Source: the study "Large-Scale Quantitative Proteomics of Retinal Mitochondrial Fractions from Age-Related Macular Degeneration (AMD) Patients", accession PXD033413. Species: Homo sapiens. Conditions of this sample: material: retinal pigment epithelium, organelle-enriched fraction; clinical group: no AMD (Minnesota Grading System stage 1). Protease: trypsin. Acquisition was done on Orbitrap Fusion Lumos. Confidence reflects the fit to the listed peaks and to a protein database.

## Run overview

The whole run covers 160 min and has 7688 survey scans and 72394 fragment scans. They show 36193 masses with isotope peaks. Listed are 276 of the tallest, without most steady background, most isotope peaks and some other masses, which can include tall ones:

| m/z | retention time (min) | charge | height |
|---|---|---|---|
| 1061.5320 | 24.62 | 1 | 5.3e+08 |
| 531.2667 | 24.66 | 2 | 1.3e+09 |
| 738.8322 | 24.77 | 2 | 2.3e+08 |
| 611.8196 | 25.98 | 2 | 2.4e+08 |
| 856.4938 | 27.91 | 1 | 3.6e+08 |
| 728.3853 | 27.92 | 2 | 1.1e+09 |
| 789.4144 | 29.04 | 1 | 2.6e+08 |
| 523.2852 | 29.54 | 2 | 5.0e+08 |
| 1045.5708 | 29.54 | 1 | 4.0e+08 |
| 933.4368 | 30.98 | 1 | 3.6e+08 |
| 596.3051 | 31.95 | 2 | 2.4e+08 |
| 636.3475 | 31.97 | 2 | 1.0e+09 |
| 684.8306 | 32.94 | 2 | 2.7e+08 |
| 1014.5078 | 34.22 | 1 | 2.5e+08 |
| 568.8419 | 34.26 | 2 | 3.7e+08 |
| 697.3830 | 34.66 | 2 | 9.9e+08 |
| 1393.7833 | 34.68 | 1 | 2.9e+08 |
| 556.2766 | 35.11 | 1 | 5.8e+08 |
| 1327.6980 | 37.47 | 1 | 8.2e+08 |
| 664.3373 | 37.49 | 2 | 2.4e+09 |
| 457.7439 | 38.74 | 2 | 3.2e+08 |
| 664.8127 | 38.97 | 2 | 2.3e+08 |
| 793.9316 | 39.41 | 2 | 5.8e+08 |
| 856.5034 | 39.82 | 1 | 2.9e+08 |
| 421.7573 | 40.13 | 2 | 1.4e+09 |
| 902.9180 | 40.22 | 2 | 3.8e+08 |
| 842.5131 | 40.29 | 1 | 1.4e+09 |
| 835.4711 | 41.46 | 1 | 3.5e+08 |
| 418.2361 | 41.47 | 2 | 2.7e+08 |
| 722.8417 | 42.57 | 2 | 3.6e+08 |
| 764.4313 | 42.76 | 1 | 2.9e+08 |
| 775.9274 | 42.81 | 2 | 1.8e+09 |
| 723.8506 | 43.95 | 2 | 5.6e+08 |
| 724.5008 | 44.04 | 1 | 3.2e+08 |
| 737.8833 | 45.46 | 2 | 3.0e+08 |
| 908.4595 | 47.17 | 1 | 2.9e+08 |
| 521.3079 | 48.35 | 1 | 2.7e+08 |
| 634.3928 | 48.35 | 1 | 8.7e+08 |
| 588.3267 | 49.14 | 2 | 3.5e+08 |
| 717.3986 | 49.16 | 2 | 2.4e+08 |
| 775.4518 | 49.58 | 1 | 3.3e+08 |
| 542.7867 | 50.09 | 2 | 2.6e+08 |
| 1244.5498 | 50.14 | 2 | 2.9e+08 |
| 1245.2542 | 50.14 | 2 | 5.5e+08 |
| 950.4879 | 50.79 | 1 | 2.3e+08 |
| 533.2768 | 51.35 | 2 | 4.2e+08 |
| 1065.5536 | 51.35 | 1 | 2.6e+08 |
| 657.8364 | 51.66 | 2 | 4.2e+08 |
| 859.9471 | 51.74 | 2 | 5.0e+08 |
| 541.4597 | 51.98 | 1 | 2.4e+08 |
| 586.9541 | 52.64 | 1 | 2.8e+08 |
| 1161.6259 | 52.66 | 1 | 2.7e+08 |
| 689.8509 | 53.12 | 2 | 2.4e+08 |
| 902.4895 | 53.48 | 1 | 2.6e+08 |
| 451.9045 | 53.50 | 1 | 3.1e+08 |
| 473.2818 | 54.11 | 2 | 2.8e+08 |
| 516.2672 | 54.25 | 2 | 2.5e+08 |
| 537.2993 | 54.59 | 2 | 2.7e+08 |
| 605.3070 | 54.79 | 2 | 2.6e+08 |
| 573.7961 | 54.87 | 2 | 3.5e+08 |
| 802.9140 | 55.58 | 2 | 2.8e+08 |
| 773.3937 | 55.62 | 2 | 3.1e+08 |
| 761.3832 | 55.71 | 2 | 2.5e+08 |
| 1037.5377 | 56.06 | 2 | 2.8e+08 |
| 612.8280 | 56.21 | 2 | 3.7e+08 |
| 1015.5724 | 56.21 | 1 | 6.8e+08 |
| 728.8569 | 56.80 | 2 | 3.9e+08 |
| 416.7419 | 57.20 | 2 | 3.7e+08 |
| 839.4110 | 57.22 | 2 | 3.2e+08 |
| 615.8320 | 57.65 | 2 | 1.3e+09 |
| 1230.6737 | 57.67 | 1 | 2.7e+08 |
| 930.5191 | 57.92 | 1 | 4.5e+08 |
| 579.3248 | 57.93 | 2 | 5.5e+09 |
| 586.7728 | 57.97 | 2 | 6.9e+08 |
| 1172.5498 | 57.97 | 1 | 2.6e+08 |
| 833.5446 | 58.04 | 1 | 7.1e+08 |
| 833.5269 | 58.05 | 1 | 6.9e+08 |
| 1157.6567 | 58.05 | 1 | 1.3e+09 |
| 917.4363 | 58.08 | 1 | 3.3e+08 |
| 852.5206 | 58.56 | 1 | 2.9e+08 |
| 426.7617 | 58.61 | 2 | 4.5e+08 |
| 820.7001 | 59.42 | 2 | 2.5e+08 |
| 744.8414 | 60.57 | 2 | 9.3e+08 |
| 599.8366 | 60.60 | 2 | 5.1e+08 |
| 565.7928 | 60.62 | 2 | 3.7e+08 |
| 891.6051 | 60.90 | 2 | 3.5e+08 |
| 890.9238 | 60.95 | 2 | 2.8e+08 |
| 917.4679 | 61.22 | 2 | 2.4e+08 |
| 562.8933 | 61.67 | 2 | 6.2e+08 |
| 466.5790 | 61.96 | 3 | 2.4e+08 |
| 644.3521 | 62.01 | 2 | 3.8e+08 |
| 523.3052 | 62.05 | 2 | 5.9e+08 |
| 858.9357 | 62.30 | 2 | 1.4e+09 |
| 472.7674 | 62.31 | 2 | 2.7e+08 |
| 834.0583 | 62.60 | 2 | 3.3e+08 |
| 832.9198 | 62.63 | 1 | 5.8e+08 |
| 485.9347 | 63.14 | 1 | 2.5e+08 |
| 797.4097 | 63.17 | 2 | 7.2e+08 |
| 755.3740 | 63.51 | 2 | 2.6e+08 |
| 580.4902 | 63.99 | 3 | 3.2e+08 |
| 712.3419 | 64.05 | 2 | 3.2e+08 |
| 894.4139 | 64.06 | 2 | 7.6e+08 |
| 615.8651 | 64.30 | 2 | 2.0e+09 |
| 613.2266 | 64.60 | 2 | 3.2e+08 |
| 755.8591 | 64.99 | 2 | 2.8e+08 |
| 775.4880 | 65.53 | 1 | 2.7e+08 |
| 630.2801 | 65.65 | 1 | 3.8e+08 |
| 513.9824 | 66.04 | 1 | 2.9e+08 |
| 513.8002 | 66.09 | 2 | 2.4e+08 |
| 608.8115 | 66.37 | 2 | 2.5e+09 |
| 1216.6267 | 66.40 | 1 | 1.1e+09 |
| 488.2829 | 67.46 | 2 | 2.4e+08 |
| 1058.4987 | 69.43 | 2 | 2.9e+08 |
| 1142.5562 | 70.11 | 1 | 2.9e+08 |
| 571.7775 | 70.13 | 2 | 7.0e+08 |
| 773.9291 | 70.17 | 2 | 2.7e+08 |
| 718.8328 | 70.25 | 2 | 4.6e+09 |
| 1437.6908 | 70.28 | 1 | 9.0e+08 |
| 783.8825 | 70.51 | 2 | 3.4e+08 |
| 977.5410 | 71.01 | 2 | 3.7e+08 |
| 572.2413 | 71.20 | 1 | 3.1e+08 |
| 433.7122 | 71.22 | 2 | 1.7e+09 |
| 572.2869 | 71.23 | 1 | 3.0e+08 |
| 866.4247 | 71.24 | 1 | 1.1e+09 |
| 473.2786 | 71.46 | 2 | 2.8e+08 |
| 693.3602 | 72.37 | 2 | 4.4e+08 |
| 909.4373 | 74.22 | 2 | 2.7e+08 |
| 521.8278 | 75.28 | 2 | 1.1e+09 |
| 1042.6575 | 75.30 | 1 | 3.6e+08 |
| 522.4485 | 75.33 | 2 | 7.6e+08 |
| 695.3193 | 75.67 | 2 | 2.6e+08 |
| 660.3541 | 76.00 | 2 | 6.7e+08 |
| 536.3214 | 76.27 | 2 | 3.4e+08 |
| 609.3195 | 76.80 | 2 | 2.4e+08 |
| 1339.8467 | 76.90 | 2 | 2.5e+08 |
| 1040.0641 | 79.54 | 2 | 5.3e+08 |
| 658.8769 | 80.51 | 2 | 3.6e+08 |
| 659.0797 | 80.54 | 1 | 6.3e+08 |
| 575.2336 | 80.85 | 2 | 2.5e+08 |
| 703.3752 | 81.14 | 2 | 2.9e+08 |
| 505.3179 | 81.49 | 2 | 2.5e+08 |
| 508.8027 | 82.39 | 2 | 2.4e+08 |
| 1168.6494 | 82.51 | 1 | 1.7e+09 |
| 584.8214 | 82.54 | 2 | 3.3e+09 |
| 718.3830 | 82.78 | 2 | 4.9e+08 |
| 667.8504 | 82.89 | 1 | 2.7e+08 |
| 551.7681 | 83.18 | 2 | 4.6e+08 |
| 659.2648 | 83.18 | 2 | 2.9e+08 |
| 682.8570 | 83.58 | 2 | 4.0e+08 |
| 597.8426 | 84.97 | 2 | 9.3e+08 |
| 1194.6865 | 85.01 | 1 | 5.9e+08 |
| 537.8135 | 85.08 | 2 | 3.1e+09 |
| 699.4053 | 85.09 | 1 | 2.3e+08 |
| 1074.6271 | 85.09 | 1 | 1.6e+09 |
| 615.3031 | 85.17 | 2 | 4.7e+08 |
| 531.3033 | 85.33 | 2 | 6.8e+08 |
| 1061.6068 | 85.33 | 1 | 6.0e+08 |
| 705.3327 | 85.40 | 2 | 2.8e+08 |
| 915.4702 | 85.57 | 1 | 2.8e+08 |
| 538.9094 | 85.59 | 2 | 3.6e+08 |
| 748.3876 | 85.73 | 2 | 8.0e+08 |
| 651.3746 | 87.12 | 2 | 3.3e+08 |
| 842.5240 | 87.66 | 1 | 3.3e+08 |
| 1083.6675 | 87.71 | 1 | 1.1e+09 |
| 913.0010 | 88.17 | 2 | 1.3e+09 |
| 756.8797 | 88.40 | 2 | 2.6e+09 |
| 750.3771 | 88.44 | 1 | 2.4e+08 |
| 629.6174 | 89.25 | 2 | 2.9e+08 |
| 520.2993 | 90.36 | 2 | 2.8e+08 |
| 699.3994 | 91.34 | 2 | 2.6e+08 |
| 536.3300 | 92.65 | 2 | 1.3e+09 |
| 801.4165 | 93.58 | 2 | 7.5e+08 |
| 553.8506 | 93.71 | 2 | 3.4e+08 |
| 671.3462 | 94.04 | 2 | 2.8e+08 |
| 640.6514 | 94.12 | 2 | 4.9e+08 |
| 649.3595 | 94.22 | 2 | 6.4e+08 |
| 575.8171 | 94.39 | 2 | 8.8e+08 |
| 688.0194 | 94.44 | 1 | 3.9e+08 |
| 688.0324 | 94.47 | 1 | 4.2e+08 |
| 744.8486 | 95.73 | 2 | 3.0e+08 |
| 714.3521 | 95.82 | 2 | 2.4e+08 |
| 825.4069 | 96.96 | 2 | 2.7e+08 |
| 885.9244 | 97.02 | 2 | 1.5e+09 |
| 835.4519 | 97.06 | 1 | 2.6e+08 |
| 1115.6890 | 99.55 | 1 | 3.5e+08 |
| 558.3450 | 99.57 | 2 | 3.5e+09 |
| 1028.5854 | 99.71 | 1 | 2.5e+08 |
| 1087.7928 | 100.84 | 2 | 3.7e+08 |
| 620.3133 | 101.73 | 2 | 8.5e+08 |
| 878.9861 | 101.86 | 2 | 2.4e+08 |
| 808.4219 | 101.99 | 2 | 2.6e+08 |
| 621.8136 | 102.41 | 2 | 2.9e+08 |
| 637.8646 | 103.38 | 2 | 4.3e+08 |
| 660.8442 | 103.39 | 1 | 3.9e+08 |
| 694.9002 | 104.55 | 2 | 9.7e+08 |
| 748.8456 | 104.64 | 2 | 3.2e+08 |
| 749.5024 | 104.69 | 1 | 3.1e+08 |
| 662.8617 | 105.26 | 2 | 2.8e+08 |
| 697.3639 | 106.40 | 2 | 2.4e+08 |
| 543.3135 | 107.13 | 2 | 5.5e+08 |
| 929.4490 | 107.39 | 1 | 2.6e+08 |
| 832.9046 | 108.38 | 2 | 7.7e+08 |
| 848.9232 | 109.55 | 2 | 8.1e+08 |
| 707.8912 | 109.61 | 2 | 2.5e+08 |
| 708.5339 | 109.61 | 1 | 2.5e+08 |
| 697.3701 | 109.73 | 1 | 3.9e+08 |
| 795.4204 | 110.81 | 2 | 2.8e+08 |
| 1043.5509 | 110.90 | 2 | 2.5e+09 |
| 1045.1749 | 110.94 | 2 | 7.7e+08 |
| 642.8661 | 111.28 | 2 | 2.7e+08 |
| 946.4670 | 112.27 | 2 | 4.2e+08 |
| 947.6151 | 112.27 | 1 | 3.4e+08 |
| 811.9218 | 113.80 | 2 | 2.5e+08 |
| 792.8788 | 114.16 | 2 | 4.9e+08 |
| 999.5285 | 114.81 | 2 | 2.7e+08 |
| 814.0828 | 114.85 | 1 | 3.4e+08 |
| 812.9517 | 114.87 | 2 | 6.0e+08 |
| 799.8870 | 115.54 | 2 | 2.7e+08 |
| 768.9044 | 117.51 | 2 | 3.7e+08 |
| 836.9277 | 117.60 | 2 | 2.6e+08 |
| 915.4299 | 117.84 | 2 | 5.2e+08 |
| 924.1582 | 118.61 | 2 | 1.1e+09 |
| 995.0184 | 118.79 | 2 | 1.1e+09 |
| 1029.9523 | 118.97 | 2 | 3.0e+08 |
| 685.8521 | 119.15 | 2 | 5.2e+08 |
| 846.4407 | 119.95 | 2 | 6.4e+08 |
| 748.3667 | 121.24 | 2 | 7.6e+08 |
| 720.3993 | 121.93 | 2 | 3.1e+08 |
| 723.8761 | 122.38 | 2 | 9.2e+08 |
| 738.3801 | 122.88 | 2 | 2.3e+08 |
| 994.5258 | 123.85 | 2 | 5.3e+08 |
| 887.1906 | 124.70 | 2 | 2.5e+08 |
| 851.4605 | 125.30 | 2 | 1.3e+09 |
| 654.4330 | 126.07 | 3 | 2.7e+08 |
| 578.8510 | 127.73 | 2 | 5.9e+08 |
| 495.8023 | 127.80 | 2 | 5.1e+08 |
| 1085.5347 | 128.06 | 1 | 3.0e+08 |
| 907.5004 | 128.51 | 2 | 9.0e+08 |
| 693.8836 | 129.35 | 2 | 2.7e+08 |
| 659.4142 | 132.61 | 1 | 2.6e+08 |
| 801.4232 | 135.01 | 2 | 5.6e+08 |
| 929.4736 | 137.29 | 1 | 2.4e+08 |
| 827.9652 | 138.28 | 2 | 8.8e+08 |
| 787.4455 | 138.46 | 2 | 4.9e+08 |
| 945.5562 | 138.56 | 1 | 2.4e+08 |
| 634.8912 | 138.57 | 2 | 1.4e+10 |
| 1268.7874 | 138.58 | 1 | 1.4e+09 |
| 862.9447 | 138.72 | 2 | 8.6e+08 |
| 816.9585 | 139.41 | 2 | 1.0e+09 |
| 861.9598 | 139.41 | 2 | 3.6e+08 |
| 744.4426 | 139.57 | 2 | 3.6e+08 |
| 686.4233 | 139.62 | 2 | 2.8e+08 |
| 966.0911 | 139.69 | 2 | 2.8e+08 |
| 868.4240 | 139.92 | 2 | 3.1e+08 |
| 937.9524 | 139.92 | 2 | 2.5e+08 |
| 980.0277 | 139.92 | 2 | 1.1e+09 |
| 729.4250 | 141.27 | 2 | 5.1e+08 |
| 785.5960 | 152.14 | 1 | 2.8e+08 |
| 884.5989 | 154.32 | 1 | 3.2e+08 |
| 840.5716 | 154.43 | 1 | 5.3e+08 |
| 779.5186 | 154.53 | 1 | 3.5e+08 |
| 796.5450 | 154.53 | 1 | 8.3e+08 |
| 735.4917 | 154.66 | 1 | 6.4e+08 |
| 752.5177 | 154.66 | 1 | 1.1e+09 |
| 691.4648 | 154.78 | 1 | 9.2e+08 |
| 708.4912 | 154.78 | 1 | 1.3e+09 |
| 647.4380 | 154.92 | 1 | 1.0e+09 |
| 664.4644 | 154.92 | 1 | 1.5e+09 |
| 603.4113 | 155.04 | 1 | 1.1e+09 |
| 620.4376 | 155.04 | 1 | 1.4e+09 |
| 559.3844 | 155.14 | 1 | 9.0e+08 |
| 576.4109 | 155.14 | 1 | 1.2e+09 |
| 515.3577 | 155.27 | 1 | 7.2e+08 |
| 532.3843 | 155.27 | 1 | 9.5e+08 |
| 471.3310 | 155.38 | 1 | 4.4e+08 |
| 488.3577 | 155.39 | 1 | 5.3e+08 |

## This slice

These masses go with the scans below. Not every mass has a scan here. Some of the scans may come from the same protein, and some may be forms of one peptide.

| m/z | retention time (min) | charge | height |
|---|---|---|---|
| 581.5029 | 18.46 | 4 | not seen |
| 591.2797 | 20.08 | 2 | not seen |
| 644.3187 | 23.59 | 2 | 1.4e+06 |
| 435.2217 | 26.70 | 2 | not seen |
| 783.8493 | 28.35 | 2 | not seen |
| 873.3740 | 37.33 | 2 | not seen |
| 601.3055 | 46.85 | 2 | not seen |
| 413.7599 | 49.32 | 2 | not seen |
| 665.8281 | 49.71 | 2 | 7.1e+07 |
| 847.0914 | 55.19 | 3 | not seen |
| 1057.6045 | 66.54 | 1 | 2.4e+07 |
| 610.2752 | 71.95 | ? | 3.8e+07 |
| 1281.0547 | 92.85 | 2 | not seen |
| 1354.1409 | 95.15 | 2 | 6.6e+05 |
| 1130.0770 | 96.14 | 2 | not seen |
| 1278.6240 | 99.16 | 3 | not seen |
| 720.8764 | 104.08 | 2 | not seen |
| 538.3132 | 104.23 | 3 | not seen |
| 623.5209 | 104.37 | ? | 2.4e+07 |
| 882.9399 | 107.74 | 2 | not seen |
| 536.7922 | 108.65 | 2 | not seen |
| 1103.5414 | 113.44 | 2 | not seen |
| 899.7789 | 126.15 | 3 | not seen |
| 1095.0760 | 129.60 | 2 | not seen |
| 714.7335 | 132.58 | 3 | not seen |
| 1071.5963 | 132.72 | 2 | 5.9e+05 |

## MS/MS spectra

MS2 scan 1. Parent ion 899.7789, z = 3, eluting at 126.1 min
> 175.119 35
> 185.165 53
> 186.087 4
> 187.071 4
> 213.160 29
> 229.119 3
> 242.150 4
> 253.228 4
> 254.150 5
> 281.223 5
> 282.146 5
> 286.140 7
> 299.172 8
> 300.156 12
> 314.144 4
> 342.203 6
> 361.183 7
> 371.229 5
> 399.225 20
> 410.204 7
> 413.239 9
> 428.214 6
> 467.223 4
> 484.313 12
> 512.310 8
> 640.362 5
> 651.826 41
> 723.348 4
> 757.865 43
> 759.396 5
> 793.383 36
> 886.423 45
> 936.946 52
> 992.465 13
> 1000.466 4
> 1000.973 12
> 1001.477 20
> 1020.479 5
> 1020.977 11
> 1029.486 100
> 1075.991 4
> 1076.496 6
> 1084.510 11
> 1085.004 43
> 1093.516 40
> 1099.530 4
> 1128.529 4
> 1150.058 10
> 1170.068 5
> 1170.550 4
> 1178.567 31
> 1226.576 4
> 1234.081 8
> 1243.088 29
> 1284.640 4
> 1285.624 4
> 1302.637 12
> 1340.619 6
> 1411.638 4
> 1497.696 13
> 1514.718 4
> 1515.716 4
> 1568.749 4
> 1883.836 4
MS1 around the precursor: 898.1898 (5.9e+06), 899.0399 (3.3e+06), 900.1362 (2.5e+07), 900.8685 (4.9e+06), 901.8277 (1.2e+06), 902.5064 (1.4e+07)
Matched peaks:
y1: 175.12
a2: 185.17
int(QG): 186.09
int(EG): 187.07
b2: 213.16
int(VE): 229.12
int(LQ): 242.15
int(EGL-H2O): 282.15
int(VEG): 286.14
int(GLQ): 299.17
int(EGL): 300.16
int(QGQ): 314.14
b3: 342.20
y3: 361.18
a4: 371.23
b4: 399.23
int(EGLQ): 428.21
a5: 484.31
b5: 512.31
b6: 640.36
y10(2+): 651.83
y12(2+): 757.87
y13(2+): 793.38
y14(2+): 886.42
y15(2+): 936.95
y16-NH3(2+): 992.47
y8-NH3: 1000.47
y16(2+): 1000.97
y16(2+) 13C: 1001.48
y17-H2O(2+): 1020.48
y17-NH3(2+): 1020.98
y17(2+): 1029.49
y18-H2O(2+): 1084.51
y18-NH3(2+): 1085.00
y18(2+): 1093.52
y9-NH3: 1099.53
y19(2+): 1150.06
y20(2+): 1178.57
y21-H2O(2+): 1234.08
y21(2+): 1243.09
y10-H2O: 1284.64
y10-NH3: 1285.62
y10: 1302.64
y12-NH3: 1497.70
y12: 1514.72
y12 13C: 1515.72
Ranking: {"LVEGLQGQTWAPDWVEELREADR": "99%"}
Source protein: 2-hydroxyacyl-CoA lyase 2 (ILVBL, A1L0T0)

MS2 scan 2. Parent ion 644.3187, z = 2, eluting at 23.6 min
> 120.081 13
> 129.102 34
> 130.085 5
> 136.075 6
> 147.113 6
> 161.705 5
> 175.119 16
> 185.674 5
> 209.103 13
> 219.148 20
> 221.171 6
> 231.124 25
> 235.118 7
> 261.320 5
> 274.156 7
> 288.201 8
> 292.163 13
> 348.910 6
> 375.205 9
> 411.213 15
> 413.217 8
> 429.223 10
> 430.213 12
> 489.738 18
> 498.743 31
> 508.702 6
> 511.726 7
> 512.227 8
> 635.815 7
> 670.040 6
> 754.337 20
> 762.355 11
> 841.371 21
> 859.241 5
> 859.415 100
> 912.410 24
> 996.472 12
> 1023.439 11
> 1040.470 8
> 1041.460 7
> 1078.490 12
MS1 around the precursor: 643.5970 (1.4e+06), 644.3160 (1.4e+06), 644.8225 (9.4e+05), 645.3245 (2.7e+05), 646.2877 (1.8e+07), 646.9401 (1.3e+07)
Matched peaks:
Imm-Y: 136.08
y1: 175.12
int(HP): 235.12
b2-H2O: 274.16
y2: 288.20
b2: 292.16
b3-H2O: 411.21
b3: 429.22
y7(2+): 430.21
y8-H2O(2+): 489.74
y8(2+): 498.74
p-NH3(2+): 635.82
y6: 762.36
y7: 859.42
y8: 996.47
Ranking: {"YKHPSEEELR": "99%"}
Source protein: Transmembrane protein 161A (TMEM161A, Q9NX61)

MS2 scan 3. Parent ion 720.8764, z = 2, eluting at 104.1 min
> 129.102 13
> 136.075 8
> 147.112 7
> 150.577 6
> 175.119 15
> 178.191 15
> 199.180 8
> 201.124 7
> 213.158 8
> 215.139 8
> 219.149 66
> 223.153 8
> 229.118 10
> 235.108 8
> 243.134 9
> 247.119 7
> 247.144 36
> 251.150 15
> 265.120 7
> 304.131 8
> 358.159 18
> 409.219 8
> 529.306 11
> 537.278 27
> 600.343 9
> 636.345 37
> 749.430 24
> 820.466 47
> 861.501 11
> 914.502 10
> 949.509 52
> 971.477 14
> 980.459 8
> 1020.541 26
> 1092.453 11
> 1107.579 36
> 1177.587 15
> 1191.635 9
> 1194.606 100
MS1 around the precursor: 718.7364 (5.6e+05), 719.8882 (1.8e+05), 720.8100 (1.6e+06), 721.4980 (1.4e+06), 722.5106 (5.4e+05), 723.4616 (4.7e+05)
Matched peaks:
y1: 175.12
int(LV): 213.16
a2: 219.15
int(FS): 235.11
b2: 247.14
y3: 409.22
y4: 537.28
y5: 636.35
y6: 749.43
y7: 820.47
y8: 949.51
y9: 1020.54
y10: 1107.58
y11-NH3: 1177.59
y11: 1194.61
Ranking: {"VFSSAEALVQSFR": "99%"}
Source protein: Ubiquitin-protein ligase E3A (UBE3A, Q05086)

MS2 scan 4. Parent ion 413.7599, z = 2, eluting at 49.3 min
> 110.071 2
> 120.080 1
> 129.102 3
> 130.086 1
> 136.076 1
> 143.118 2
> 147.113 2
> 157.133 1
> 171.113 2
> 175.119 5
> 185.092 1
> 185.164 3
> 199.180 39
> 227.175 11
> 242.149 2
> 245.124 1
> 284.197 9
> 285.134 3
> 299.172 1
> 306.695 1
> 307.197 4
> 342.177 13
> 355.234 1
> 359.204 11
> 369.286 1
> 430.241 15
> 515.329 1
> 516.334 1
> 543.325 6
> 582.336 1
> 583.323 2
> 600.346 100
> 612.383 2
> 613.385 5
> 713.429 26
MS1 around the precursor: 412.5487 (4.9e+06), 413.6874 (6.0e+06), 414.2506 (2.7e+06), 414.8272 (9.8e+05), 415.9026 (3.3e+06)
Matched peaks:
int(LG-CO): 143.12
int(LG): 171.11
y1: 175.12
int(PS): 185.09
a2: 199.18
b2: 227.18
int(GLA): 242.15
y2-NH3: 245.12
b3: 284.20
y3-NH3: 342.18
int(LGLA): 355.23
y3: 359.20
y4: 430.24
y5: 543.33
y6-H2O: 582.34
y6-NH3: 583.32
y6: 600.35
y7: 713.43
Ranking: {"ILGLAPSR": "99%"}
Source protein: Calcium load-activated calcium channel (TMCO1, Q9UM00)

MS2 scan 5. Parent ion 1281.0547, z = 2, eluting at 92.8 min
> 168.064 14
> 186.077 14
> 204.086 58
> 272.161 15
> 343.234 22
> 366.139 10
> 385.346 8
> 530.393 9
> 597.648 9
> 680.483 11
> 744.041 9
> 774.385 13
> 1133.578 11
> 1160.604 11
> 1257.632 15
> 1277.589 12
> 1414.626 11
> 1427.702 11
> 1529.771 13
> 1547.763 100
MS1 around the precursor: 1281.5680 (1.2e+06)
Matched peaks: nothing assigned
Ranking: unknown

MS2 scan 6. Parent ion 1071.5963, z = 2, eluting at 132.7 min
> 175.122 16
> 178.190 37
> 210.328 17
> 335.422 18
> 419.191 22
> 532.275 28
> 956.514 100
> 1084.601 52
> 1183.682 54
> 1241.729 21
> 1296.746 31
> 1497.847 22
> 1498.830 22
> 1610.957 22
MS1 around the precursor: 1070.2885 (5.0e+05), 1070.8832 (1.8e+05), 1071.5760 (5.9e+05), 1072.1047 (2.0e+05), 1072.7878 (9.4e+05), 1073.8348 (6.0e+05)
Matched peaks:
y1: 175.12
b4: 419.19
b5: 532.28
y9: 956.51
y10: 1084.60
y11: 1183.68
y12: 1296.75
y14: 1497.85
Ranking: {"AFEALLSNIVKPVASDIQAR": "90%"}
Source protein: Fibronectin type-III domain-containing protein 3A (FNDC3A, Q9Y2H6)

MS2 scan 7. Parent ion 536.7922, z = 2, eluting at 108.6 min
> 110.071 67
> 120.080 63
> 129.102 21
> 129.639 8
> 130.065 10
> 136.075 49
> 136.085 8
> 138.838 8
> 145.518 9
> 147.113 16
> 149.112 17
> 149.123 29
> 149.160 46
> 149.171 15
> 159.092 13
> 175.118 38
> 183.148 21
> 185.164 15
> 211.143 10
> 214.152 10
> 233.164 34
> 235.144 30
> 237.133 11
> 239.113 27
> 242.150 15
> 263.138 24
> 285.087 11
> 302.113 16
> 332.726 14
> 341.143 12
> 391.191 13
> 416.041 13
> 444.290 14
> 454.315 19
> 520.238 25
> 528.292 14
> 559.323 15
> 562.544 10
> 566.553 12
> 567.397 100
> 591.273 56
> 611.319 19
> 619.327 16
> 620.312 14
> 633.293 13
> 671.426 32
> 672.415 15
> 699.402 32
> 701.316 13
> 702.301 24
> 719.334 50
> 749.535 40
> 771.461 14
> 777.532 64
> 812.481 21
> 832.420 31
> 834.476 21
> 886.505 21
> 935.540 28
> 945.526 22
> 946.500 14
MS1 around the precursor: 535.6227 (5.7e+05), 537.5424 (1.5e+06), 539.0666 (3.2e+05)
Matched peaks:
Imm-W: 159.09
y1: 175.12
b2: 302.11
y4: 444.29
y5: 559.32
y6: 672.42
y7: 771.46
y8: 886.51
Ranking: {"WDVLDGVIR": "90%"}
Source protein: Neuron navigator 3 (NAV3, Q8IVL0)

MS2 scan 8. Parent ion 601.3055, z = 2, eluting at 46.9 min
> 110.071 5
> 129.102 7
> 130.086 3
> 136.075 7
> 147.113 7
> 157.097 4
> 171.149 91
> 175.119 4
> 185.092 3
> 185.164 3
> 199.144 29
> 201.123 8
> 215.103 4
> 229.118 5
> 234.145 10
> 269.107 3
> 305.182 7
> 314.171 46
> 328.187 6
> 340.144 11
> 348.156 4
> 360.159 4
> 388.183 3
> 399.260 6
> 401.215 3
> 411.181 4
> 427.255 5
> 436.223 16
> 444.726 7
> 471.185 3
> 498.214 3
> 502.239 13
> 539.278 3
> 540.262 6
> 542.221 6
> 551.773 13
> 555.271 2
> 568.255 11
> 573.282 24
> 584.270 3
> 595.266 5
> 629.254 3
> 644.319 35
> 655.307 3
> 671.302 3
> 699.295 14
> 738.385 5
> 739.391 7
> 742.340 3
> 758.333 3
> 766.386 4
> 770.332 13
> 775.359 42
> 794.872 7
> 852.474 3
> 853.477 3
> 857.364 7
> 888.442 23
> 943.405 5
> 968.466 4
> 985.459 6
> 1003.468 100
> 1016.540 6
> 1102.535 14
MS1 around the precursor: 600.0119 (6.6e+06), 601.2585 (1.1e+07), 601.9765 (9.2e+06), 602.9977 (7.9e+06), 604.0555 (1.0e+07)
Matched peaks:
Imm-H: 110.07
y1-H2O: 129.10
y1-NH3: 130.09
y1: 147.11
a2: 171.15
b2: 199.14
int(DL-CO): 201.12
int(VD): 215.10
int(DL): 229.12
y2: 234.15
int(HM): 269.11
y3: 305.18
b3: 314.17
int(VDL): 328.19
int(MAH): 340.14
int(DLM): 360.16
y7(2+): 388.18
a4: 399.26
int(AHMA): 411.18
b4: 427.26
y4: 436.22
y8(2+): 444.73
int(MAHM): 471.19
y9(2+): 502.24
y10(2+): 551.77
y5-H2O: 555.27
y5: 573.28
y6: 644.32
y7-NH3: 758.33
b7: 766.39
y7: 775.36
y8: 888.44
b9: 968.47
y9-H2O: 985.46
y9: 1003.47
y10: 1102.54
Ranking: {"VVDLMAHMASK": "99%"}
Source protein: Glyceraldehyde-3-phosphate dehydrogenase (GAPDH, P04406)

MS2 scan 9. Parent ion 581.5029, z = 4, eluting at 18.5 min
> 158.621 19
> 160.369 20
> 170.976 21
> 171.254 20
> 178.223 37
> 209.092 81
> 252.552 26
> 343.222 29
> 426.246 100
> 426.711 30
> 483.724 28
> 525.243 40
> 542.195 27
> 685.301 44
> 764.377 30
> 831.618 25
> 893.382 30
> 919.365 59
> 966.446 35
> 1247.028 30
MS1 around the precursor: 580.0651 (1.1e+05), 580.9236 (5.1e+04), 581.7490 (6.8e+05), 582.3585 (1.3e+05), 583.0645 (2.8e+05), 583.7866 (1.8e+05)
Matched peaks:
b2-H2O: 209.09
y4: 426.25
y10(2+): 483.72
y11-H2O(2+): 525.24
y8: 764.38
y10: 966.45
Ranking: {"EPDSGSHSRQ(deam)SSTDSSGGHPGPR": "55%", "another sequence or form": "45%"}
Source protein: WW domain-containing transcription regulator protein 1 (WWTR1, Q9GZV5), if the peptide is right

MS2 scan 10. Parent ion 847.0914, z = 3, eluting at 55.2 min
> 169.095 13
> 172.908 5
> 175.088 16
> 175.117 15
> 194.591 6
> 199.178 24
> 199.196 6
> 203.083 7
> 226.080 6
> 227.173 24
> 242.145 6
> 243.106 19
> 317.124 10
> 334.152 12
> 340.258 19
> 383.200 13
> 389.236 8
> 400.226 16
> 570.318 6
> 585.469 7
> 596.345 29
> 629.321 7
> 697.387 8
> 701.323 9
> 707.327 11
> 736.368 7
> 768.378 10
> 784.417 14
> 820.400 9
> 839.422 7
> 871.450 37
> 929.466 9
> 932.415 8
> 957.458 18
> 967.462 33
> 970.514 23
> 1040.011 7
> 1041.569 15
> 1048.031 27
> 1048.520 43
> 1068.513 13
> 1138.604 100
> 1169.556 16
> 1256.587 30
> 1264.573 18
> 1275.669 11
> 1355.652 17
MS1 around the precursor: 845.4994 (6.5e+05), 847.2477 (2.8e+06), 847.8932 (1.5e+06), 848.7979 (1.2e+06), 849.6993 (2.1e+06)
Matched peaks:
int(PA): 169.10
a2: 175.09
y1: 175.12
b2: 203.08
int(NQ): 243.11
b3: 317.12
y3-NH3: 383.20
y3: 400.23
y5: 596.35
y12-H2O(2+): 629.32
y6: 697.39
b12(2+): 701.32
y7: 784.42
y8: 871.45
y9: 970.51
y10: 1041.57
y19(2+): 1048.03
y11: 1138.60
b11: 1264.57
y12: 1275.67
Ranking: {"AMNQPLNHMNLHPAVSSTPVPQR": "99%"}
Source protein: WW domain-containing transcription regulator protein 1 (WWTR1, Q9GZV5)
Likely also present: LLIVSTTPYSEKDTK (2+), giving b2 227.17, b3 340.26, y8 967.46, y9 1068.51, y10 1169.56, y11 1256.59, y12 1355.65

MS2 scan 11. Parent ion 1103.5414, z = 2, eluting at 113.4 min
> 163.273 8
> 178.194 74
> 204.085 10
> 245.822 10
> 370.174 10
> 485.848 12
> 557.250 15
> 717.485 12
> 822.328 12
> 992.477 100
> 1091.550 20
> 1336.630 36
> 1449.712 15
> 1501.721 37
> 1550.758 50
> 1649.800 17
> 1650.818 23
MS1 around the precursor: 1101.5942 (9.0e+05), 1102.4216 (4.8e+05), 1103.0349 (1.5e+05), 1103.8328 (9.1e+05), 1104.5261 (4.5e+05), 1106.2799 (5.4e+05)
Matched peaks:
int(PGQS): 370.17
b6: 557.25
y9: 992.48
y10: 1091.55
y12: 1336.63
y13: 1449.71
y14: 1550.76
Ranking: {"GAEDALVTLNMVPGQSVYGER": "90%"}
Source protein: RNA 2'-O-methyltransferase FBLL1 (FBLL1, A6NHQ2)

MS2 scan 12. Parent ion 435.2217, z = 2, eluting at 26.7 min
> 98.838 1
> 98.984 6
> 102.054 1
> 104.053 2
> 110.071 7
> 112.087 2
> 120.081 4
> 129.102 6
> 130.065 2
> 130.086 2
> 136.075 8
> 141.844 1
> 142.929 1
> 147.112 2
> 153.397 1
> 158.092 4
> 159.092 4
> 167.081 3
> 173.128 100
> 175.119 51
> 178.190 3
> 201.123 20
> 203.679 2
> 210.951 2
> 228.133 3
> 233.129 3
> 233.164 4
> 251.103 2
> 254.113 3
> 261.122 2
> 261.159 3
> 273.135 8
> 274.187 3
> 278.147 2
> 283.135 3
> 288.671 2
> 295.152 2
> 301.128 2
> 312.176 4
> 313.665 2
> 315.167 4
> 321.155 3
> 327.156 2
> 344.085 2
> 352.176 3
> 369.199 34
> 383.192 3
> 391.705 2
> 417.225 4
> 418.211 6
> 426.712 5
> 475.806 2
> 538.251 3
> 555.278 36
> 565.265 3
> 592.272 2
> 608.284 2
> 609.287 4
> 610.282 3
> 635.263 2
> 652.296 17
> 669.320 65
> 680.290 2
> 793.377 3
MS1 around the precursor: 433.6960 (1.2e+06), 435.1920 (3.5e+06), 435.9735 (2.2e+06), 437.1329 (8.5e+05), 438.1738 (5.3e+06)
Matched peaks:
Imm-H: 110.07
Imm-R-NH3: 112.09
y1-NH3: 158.09
Imm-W: 159.09
a2: 173.13
y1: 175.12
b2: 201.12
int(LN): 228.13
int(NW-CO): 273.14
y2-NH3: 295.15
int(NW): 301.13
y2: 312.18
b3: 315.17
y3-NH3: 352.18
y3: 369.20
y6-NH3(2+): 383.19
y6(2+): 391.71
p-NH3(2+): 426.71
y4-NH3: 538.25
y4: 555.28
y5-NH3: 652.30
y5: 669.32
Ranking: {"SLNWGHR": "99%"}
Source protein: Thioredoxin reductase 2, mitochondrial (TXNRD2, Q9NNW7)

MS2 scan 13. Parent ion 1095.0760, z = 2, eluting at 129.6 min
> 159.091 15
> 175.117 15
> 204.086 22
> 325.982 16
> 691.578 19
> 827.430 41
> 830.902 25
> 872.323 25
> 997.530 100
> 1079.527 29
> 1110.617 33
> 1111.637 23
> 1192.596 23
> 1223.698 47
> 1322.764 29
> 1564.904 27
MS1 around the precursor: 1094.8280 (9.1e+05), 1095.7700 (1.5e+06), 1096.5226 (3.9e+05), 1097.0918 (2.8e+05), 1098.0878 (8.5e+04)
Matched peaks:
y1: 175.12
y9: 997.53
b9: 1079.53
y10: 1110.62
y11: 1223.70
y12: 1322.76
y14: 1564.90
Ranking: {"MKDSYIEVLLPLGSEPELR": "90%"}
Source protein: Acyl-coenzyme A thioesterase 9, mitochondrial (ACOT9, Q9Y305)

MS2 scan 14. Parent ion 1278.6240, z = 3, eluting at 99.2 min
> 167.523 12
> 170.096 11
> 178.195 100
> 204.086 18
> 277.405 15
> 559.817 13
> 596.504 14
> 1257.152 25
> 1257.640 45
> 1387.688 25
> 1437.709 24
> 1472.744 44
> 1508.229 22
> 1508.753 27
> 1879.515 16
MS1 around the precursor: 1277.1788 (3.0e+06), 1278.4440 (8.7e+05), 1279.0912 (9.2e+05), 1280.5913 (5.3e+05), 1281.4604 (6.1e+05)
Matched peaks:
y25(2+): 1257.15
y27(2+): 1387.69
y29(2+): 1472.74
y30(2+): 1508.23
b29(2+): 1508.75
Ranking: {"VYQEEGLAAVC(cam)TPALRPPSPGPVLSQ(deam)APEDEGGSPEK": "40%", "another sequence or form": "60%"}
Source protein: Sterol regulatory element-binding protein cleavage-activating protein (SCAP, Q12770), if the peptide is right

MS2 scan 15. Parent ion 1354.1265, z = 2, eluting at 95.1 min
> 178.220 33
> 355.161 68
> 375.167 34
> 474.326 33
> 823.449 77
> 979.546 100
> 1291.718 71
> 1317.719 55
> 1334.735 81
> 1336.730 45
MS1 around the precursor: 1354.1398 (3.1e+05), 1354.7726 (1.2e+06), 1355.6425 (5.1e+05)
Matched peaks:
y4: 474.33
y7: 823.45
y9: 979.55
Ranking: {"SSPEQ(deam)SYQGDMYPTRGVGYETILK": "30%", "SSPEQSYQ(deam)GDMYPTRGVGYETILK": "30%", "another sequence or form": "40%"}
Source protein: G-protein coupled receptor family C group 5 member C (GPRC5C, Q9NQ84), if the peptide is right

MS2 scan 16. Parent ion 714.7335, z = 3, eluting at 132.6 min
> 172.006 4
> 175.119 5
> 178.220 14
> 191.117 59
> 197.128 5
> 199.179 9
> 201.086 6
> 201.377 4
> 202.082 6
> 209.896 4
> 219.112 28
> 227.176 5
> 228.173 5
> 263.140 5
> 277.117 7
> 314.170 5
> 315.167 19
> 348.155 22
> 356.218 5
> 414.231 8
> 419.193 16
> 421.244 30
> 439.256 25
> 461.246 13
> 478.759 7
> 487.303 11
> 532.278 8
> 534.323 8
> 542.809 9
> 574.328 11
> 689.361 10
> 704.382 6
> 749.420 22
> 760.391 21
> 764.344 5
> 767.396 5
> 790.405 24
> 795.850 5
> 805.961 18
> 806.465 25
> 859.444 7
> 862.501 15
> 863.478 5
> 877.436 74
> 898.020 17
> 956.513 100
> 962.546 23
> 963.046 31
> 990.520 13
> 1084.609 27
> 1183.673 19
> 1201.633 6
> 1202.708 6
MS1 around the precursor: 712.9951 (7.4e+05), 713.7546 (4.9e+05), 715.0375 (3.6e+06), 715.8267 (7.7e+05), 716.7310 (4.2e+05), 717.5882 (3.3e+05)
Same neutral mass as scan 6, at another charge and at about the same time. Recurring here: that scan's b4, b5, y1, y9, y10 and y11.
Matched peaks:
y1: 175.12
a2: 191.12
int(PV): 197.13
int(LL-CO): 199.18
int(EA): 201.09
int(SN): 202.08
b2: 219.11
int(LL): 227.18
int(VK): 228.17
int(FE): 277.12
int(EAL): 314.17
int(LSN): 315.17
b3: 348.16
int(SNIV): 414.23
b4: 419.19
y9(2+): 478.76
y4: 487.30
b5: 532.28
y10(2+): 542.81
y6: 689.36
y14(2+): 749.42
y7: 760.39
y15(2+): 805.96
y15(2+) 13C: 806.47
y16(2+): 862.50
y17(2+): 898.02
y9: 956.51
y18(2+): 962.55
y18(2+) 13C: 963.05
y10: 1084.61
y11: 1183.67
Ranking: {"AFEALLSNIVKPVASDIQAR": "99%"}
Source protein: Fibronectin type-III domain-containing protein 3A (FNDC3A, Q9Y2H6)

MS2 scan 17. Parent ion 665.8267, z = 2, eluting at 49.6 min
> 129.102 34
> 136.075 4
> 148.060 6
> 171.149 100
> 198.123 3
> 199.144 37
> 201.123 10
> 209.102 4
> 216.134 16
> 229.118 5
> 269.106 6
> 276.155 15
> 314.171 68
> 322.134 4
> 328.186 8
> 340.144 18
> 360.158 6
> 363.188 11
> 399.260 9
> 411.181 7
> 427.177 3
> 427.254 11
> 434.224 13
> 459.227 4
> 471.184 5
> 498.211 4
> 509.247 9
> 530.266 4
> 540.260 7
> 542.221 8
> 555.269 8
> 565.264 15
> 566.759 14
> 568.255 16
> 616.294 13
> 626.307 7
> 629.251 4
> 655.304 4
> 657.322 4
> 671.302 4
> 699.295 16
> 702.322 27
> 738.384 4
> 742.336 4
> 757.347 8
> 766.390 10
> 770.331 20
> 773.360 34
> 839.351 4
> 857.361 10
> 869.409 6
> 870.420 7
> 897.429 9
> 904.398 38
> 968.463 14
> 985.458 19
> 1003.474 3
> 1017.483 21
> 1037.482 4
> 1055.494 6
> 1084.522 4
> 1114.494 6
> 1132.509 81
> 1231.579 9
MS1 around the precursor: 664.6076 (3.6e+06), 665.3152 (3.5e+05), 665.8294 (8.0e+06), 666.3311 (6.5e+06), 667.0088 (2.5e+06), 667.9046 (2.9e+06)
Against scan 8, this peptide measures about 129.04 Da heavier. The peaks in common include that scan's b2, b3, b4, b7 and b9. Shifted by that mass: scan 8's y1 to 276.16 (y2 here), y2 to 363.19 (y3 here), y3 to 434.22 (y4 here), y4 to 565.26 (y5 here), y5 to 702.32 (y6 here).
Matched peaks:
y1: 148.06
a2: 171.15
int(SK-H2O): 198.12
b2: 199.14
int(DL-CO): 201.12
int(AH): 209.10
int(SK): 216.13
int(DL): 229.12
int(HM): 269.11
y2: 276.16
b3: 314.17
int(VDL): 328.19
int(MAH): 340.14
int(DLM): 360.16
y3: 363.19
a4: 399.26
int(AHMA): 411.18
int(HMAS): 427.18
b4: 427.25
y4: 434.22
int(VDLM): 459.23
int(MAHM): 471.18
y9(2+): 509.25
y5: 565.26
y10(2+): 566.76
y11(2+): 616.29
y6: 702.32
b7: 766.39
y7: 773.36
b8: 897.43
y8: 904.40
b9: 968.46
y9: 1017.48
b10-H2O: 1037.48
b10: 1055.49
y10-H2O: 1114.49
y10: 1132.51
y11: 1231.58
Ranking: {"VVDLMAHMASKE": "99%"}
Source protein: Glyceraldehyde-3-phosphate dehydrogenase (GAPDH, P04406)

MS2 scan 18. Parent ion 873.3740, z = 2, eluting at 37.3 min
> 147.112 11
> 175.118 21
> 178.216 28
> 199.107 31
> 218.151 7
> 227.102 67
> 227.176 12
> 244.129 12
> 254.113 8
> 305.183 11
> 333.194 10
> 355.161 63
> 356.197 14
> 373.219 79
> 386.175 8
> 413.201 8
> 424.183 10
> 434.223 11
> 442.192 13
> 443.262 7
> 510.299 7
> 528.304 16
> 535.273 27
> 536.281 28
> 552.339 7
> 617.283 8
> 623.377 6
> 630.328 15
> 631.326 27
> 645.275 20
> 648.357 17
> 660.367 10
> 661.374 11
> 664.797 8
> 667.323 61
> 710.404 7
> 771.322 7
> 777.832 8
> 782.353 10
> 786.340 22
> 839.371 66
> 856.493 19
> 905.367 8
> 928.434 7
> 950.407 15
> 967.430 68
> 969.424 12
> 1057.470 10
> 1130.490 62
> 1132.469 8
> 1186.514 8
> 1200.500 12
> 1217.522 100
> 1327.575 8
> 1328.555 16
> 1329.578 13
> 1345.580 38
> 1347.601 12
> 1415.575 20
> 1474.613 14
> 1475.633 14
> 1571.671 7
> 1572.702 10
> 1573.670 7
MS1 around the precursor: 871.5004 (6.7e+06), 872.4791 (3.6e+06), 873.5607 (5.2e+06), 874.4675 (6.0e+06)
Matched peaks:
y1: 175.12
int(PT): 199.11
int(PE): 227.10
a3: 244.13
b3-H2O: 254.11
int(PEQ): 355.16
y3-NH3: 356.20
y3: 373.22
int(SPEQ): 442.19
y4: 536.28
y5: 667.32
y13-NH3(2+): 777.83
y6: 782.35
y13(2+): 786.34
y7: 839.37
y8-NH3: 950.41
y8: 967.43
y9: 1130.49
y10-NH3: 1200.50
y10: 1217.52
y11-H2O: 1327.58
y11-NH3: 1328.56
y11: 1345.58
y12: 1474.61
y13: 1571.67
Ranking: {"SSPEQSYQGDMYPTR": "99%"}
Source protein: G-protein coupled receptor family C group 5 member C (GPRC5C, Q9NQ84)

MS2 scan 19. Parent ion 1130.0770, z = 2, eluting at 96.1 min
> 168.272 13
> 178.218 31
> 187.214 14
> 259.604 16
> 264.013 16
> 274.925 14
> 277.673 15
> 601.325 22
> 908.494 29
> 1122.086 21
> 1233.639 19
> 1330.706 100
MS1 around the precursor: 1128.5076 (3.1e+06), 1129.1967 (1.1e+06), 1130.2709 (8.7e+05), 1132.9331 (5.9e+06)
Matched peaks:
y5: 601.33
y8: 908.49
y11: 1233.64
y12: 1330.71
Ranking: {"TEVEVEELPPIDHGIPITDR": "60%", "another sequence or form": "40%"}
Source protein: Protein IMPACT (IMPACT, Q9P2X3), if the peptide is right

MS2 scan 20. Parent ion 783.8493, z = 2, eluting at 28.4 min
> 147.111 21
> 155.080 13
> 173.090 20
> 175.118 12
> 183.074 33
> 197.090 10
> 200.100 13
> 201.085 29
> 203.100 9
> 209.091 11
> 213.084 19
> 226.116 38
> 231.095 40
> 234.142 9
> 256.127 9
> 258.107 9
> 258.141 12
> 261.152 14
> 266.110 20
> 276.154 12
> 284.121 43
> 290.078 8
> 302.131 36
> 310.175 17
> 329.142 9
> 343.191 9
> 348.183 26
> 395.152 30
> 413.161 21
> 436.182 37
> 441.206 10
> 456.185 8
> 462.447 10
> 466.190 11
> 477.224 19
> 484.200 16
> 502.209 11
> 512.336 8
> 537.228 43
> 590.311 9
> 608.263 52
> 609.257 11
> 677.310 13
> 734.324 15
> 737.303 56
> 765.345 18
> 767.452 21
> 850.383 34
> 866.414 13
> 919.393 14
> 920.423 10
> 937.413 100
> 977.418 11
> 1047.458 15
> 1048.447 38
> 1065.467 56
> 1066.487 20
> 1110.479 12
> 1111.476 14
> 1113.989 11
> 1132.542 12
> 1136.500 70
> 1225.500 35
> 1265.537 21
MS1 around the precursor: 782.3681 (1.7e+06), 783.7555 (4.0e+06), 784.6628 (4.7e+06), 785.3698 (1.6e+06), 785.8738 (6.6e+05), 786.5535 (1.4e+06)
Matched peaks:
y1: 147.11
a2: 173.09
b2-H2O: 183.07
int(AQ): 200.10
b2: 201.09
int(TE-CO): 203.10
int(TE-H2O): 213.08
int(TE): 231.10
y2-H2O: 258.14
y2: 276.15
b3-H2O: 284.12
int(C(cam)E): 290.08
b3: 302.13
int(EAQ): 329.14
b4-H2O: 413.16
y3: 436.18
b5-H2O: 484.20
b5: 502.21
y4: 537.23
y5: 608.26
y6: 737.30
y7: 850.38
y8: 937.41
y9-H2O: 1047.46
y9-NH3: 1048.45
y9: 1065.47
y10: 1136.50
Ranking: {"EATEAQSLEATC(cam)EK": "99%"}
Source protein: Melanoma inhibitory activity protein 2 (MIA2, Q96PC5) (or a close relative)

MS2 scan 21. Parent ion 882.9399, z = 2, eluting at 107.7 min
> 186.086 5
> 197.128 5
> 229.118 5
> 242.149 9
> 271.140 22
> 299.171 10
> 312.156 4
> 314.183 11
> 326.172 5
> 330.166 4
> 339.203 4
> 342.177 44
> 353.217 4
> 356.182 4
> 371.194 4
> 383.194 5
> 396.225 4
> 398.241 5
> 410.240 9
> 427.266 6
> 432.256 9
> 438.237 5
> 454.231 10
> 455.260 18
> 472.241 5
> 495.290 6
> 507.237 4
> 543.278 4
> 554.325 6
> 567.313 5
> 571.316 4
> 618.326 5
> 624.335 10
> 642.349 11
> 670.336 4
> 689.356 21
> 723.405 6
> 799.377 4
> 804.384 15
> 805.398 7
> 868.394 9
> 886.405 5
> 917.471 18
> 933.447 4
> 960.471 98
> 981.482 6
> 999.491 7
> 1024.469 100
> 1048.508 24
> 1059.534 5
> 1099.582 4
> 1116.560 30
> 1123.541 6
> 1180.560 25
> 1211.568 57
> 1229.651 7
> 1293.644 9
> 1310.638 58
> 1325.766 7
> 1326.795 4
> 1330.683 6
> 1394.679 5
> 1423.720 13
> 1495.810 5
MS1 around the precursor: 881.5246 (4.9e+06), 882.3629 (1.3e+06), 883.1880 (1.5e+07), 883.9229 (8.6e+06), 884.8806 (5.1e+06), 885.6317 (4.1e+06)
Matched peaks:
b3: 242.15
int(VET-H2O): 312.16
int(VET): 330.17
b4: 371.19
b5-H2O: 454.23
b5: 472.24
y5: 507.24
b6-H2O: 567.31
b7-H2O: 624.34
b7: 642.35
b8-H2O: 723.41
y9-CH4SO: 960.47
y9: 1024.47
y10-CH4SO: 1059.53
y11-CH4SO: 1116.56
y10: 1123.54
y11: 1180.56
y12-CH4SO: 1229.65
y12: 1293.64
y13: 1394.68
Ranking: {"AAVETLGVPC(cam)FLGGM(ox)AR": "90%"}
Source protein: 2-hydroxyacyl-CoA lyase 2 (ILVBL, A1L0T0)
Likely also present: GVNAIVYMIDAADREK (2+), giving b3 271.14, b4 342.18, y3 432.26, b5 455.26, y6 689.36, y7 804.38, y8 917.47, y9 1048.51, y10 1211.57, y11 1310.64, y12 1423.72

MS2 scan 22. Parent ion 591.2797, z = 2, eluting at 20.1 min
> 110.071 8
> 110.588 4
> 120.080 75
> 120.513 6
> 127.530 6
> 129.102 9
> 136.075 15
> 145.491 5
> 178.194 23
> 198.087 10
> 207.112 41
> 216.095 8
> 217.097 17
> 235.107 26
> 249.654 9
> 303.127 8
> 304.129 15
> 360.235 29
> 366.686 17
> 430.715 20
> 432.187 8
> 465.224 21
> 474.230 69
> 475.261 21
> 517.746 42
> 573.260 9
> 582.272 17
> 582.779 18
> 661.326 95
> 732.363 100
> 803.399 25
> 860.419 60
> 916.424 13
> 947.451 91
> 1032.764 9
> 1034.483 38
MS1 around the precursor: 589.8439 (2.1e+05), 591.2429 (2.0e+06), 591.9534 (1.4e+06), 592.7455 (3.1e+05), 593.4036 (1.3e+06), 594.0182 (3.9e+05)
Matched peaks:
Imm-F: 120.08
a2: 207.11
b2-H2O: 217.10
b2: 235.11
int(SSGA): 303.13
b3-H2O: 304.13
y3: 360.24
y7(2+): 366.69
y9(2+): 430.72
b5-H2O: 432.19
y10-H2O(2+): 465.22
y10(2+): 474.23
y4: 475.26
y11(2+): 517.75
p-H2O(2+): 582.27
p-H2O(2+) 13C: 582.78
y6: 661.33
y7: 732.36
y8: 803.40
y9: 860.42
y10: 947.45
y11: 1034.48
Ranking: {"FSSGAAGEDKGR": "99%"}
Source protein: Lecithin retinol acyltransferase (LRAT, O95237)

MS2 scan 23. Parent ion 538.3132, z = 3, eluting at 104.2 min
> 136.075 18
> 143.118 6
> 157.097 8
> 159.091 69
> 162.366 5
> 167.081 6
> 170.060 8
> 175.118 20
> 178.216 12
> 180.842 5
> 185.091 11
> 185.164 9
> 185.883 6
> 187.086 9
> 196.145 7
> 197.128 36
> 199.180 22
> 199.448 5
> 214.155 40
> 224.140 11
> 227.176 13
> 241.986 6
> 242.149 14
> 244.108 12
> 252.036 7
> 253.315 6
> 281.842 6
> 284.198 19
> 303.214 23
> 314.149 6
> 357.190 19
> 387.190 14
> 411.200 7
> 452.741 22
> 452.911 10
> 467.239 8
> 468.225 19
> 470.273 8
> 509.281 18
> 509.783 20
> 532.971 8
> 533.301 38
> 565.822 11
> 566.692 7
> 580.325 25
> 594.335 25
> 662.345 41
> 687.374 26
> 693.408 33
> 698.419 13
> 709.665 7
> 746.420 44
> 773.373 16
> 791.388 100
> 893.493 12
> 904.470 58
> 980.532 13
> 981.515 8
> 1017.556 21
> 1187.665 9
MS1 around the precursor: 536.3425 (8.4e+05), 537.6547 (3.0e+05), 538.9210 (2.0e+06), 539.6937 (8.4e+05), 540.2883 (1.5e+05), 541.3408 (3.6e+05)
Matched peaks:
Imm-Y: 136.08
a2: 143.12
y1: 175.12
int(GLL): 284.20
y9-H2O(2+): 387.19
y10(2+): 452.74
y11(2+): 509.28
y11(2+) 13C: 509.78
y12(2+): 565.82
y13(2+): 594.34
y9-H2O: 773.37
y9: 791.39
y10: 904.47
y11: 1017.56
y13: 1187.67
Ranking: {"AVRVGLLLGGGGVYGS(-h2o)R": "35%", "another sequence or form": "65%"}
Source protein: Calcium load-activated calcium channel (TMCO1, Q9UM00), if the peptide is right

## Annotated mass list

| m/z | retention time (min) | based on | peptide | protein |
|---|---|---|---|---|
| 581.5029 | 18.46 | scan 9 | EPDSGSHSRQ(deam)SSTDSSGGHPGPR (uncertain) | WWTR1, if the peptide is right |
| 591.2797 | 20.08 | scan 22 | FSSGAAGEDKGR | LRAT |
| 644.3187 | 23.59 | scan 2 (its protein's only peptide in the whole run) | YKHPSEEELR | TMEM161A (rests on one peptide) |
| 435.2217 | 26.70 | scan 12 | SLNWGHR | TXNRD2 |
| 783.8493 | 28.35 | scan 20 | EATEAQSLEATC(cam)EK | MIA2 (or a close relative) |
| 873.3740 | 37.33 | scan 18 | SSPEQSYQGDMYPTR | GPRC5C |
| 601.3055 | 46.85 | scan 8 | VVDLMAHMASK | GAPDH |
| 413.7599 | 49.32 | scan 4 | ILGLAPSR | TMCO1 |
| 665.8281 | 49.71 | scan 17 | VVDLMAHMASKE | GAPDH |
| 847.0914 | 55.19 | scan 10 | AMNQPLNHMNLHPAVSSTPVPQR | WWTR1 |
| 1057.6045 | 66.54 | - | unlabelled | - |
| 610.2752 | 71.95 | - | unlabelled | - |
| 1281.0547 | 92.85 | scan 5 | unlabelled | - |
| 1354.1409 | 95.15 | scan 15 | SSPEQ(deam)SYQGDMYPTRGVGYETILK (only a guess) | GPRC5C, if the peptide is right |
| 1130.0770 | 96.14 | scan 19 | TEVEVEELPPIDHGIPITDR (uncertain) | IMPACT, if the peptide is right |
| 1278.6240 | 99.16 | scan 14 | VYQEEGLAAVC(cam)TPALRPPSPGPVLSQ(deam)APEDEGGSPEK (only a guess) | SCAP, if the peptide is right |
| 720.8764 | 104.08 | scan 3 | VFSSAEALVQSFR | UBE3A |
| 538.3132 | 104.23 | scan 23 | AVRVGLLLGGGGVYGS(-h2o)R (only a guess) | TMCO1, if the peptide is right |
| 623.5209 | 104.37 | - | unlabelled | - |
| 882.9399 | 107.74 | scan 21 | AAVETLGVPC(cam)FLGGM(ox)AR | ILVBL |
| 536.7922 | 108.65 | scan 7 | WDVLDGVIR | NAV3 |
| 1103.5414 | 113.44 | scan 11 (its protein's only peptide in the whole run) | GAEDALVTLNMVPGQSVYGER | FBLL1 (rests on one peptide) |
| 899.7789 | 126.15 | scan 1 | LVEGLQGQTWAPDWVEELREADR | ILVBL |
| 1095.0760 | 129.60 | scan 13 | MKDSYIEVLLPLGSEPELR | ACOT9 |
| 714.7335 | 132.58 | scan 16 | AFEALLSNIVKPVASDIQAR | FNDC3A |
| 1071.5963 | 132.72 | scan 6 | AFEALLSNIVKPVASDIQAR | FNDC3A |

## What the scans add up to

- Scans 1 and 21: 2 peptides of 2-hydroxyacyl-CoA lyase 2 (ILVBL, A1L0T0). These scans cover residues 306-322 and 405-427 of its 632 residues.
- Scans 8 and 17: 2 peptides of Glyceraldehyde-3-phosphate dehydrogenase (GAPDH, P04406). These scans cover residues 324-335 of its 335 residues.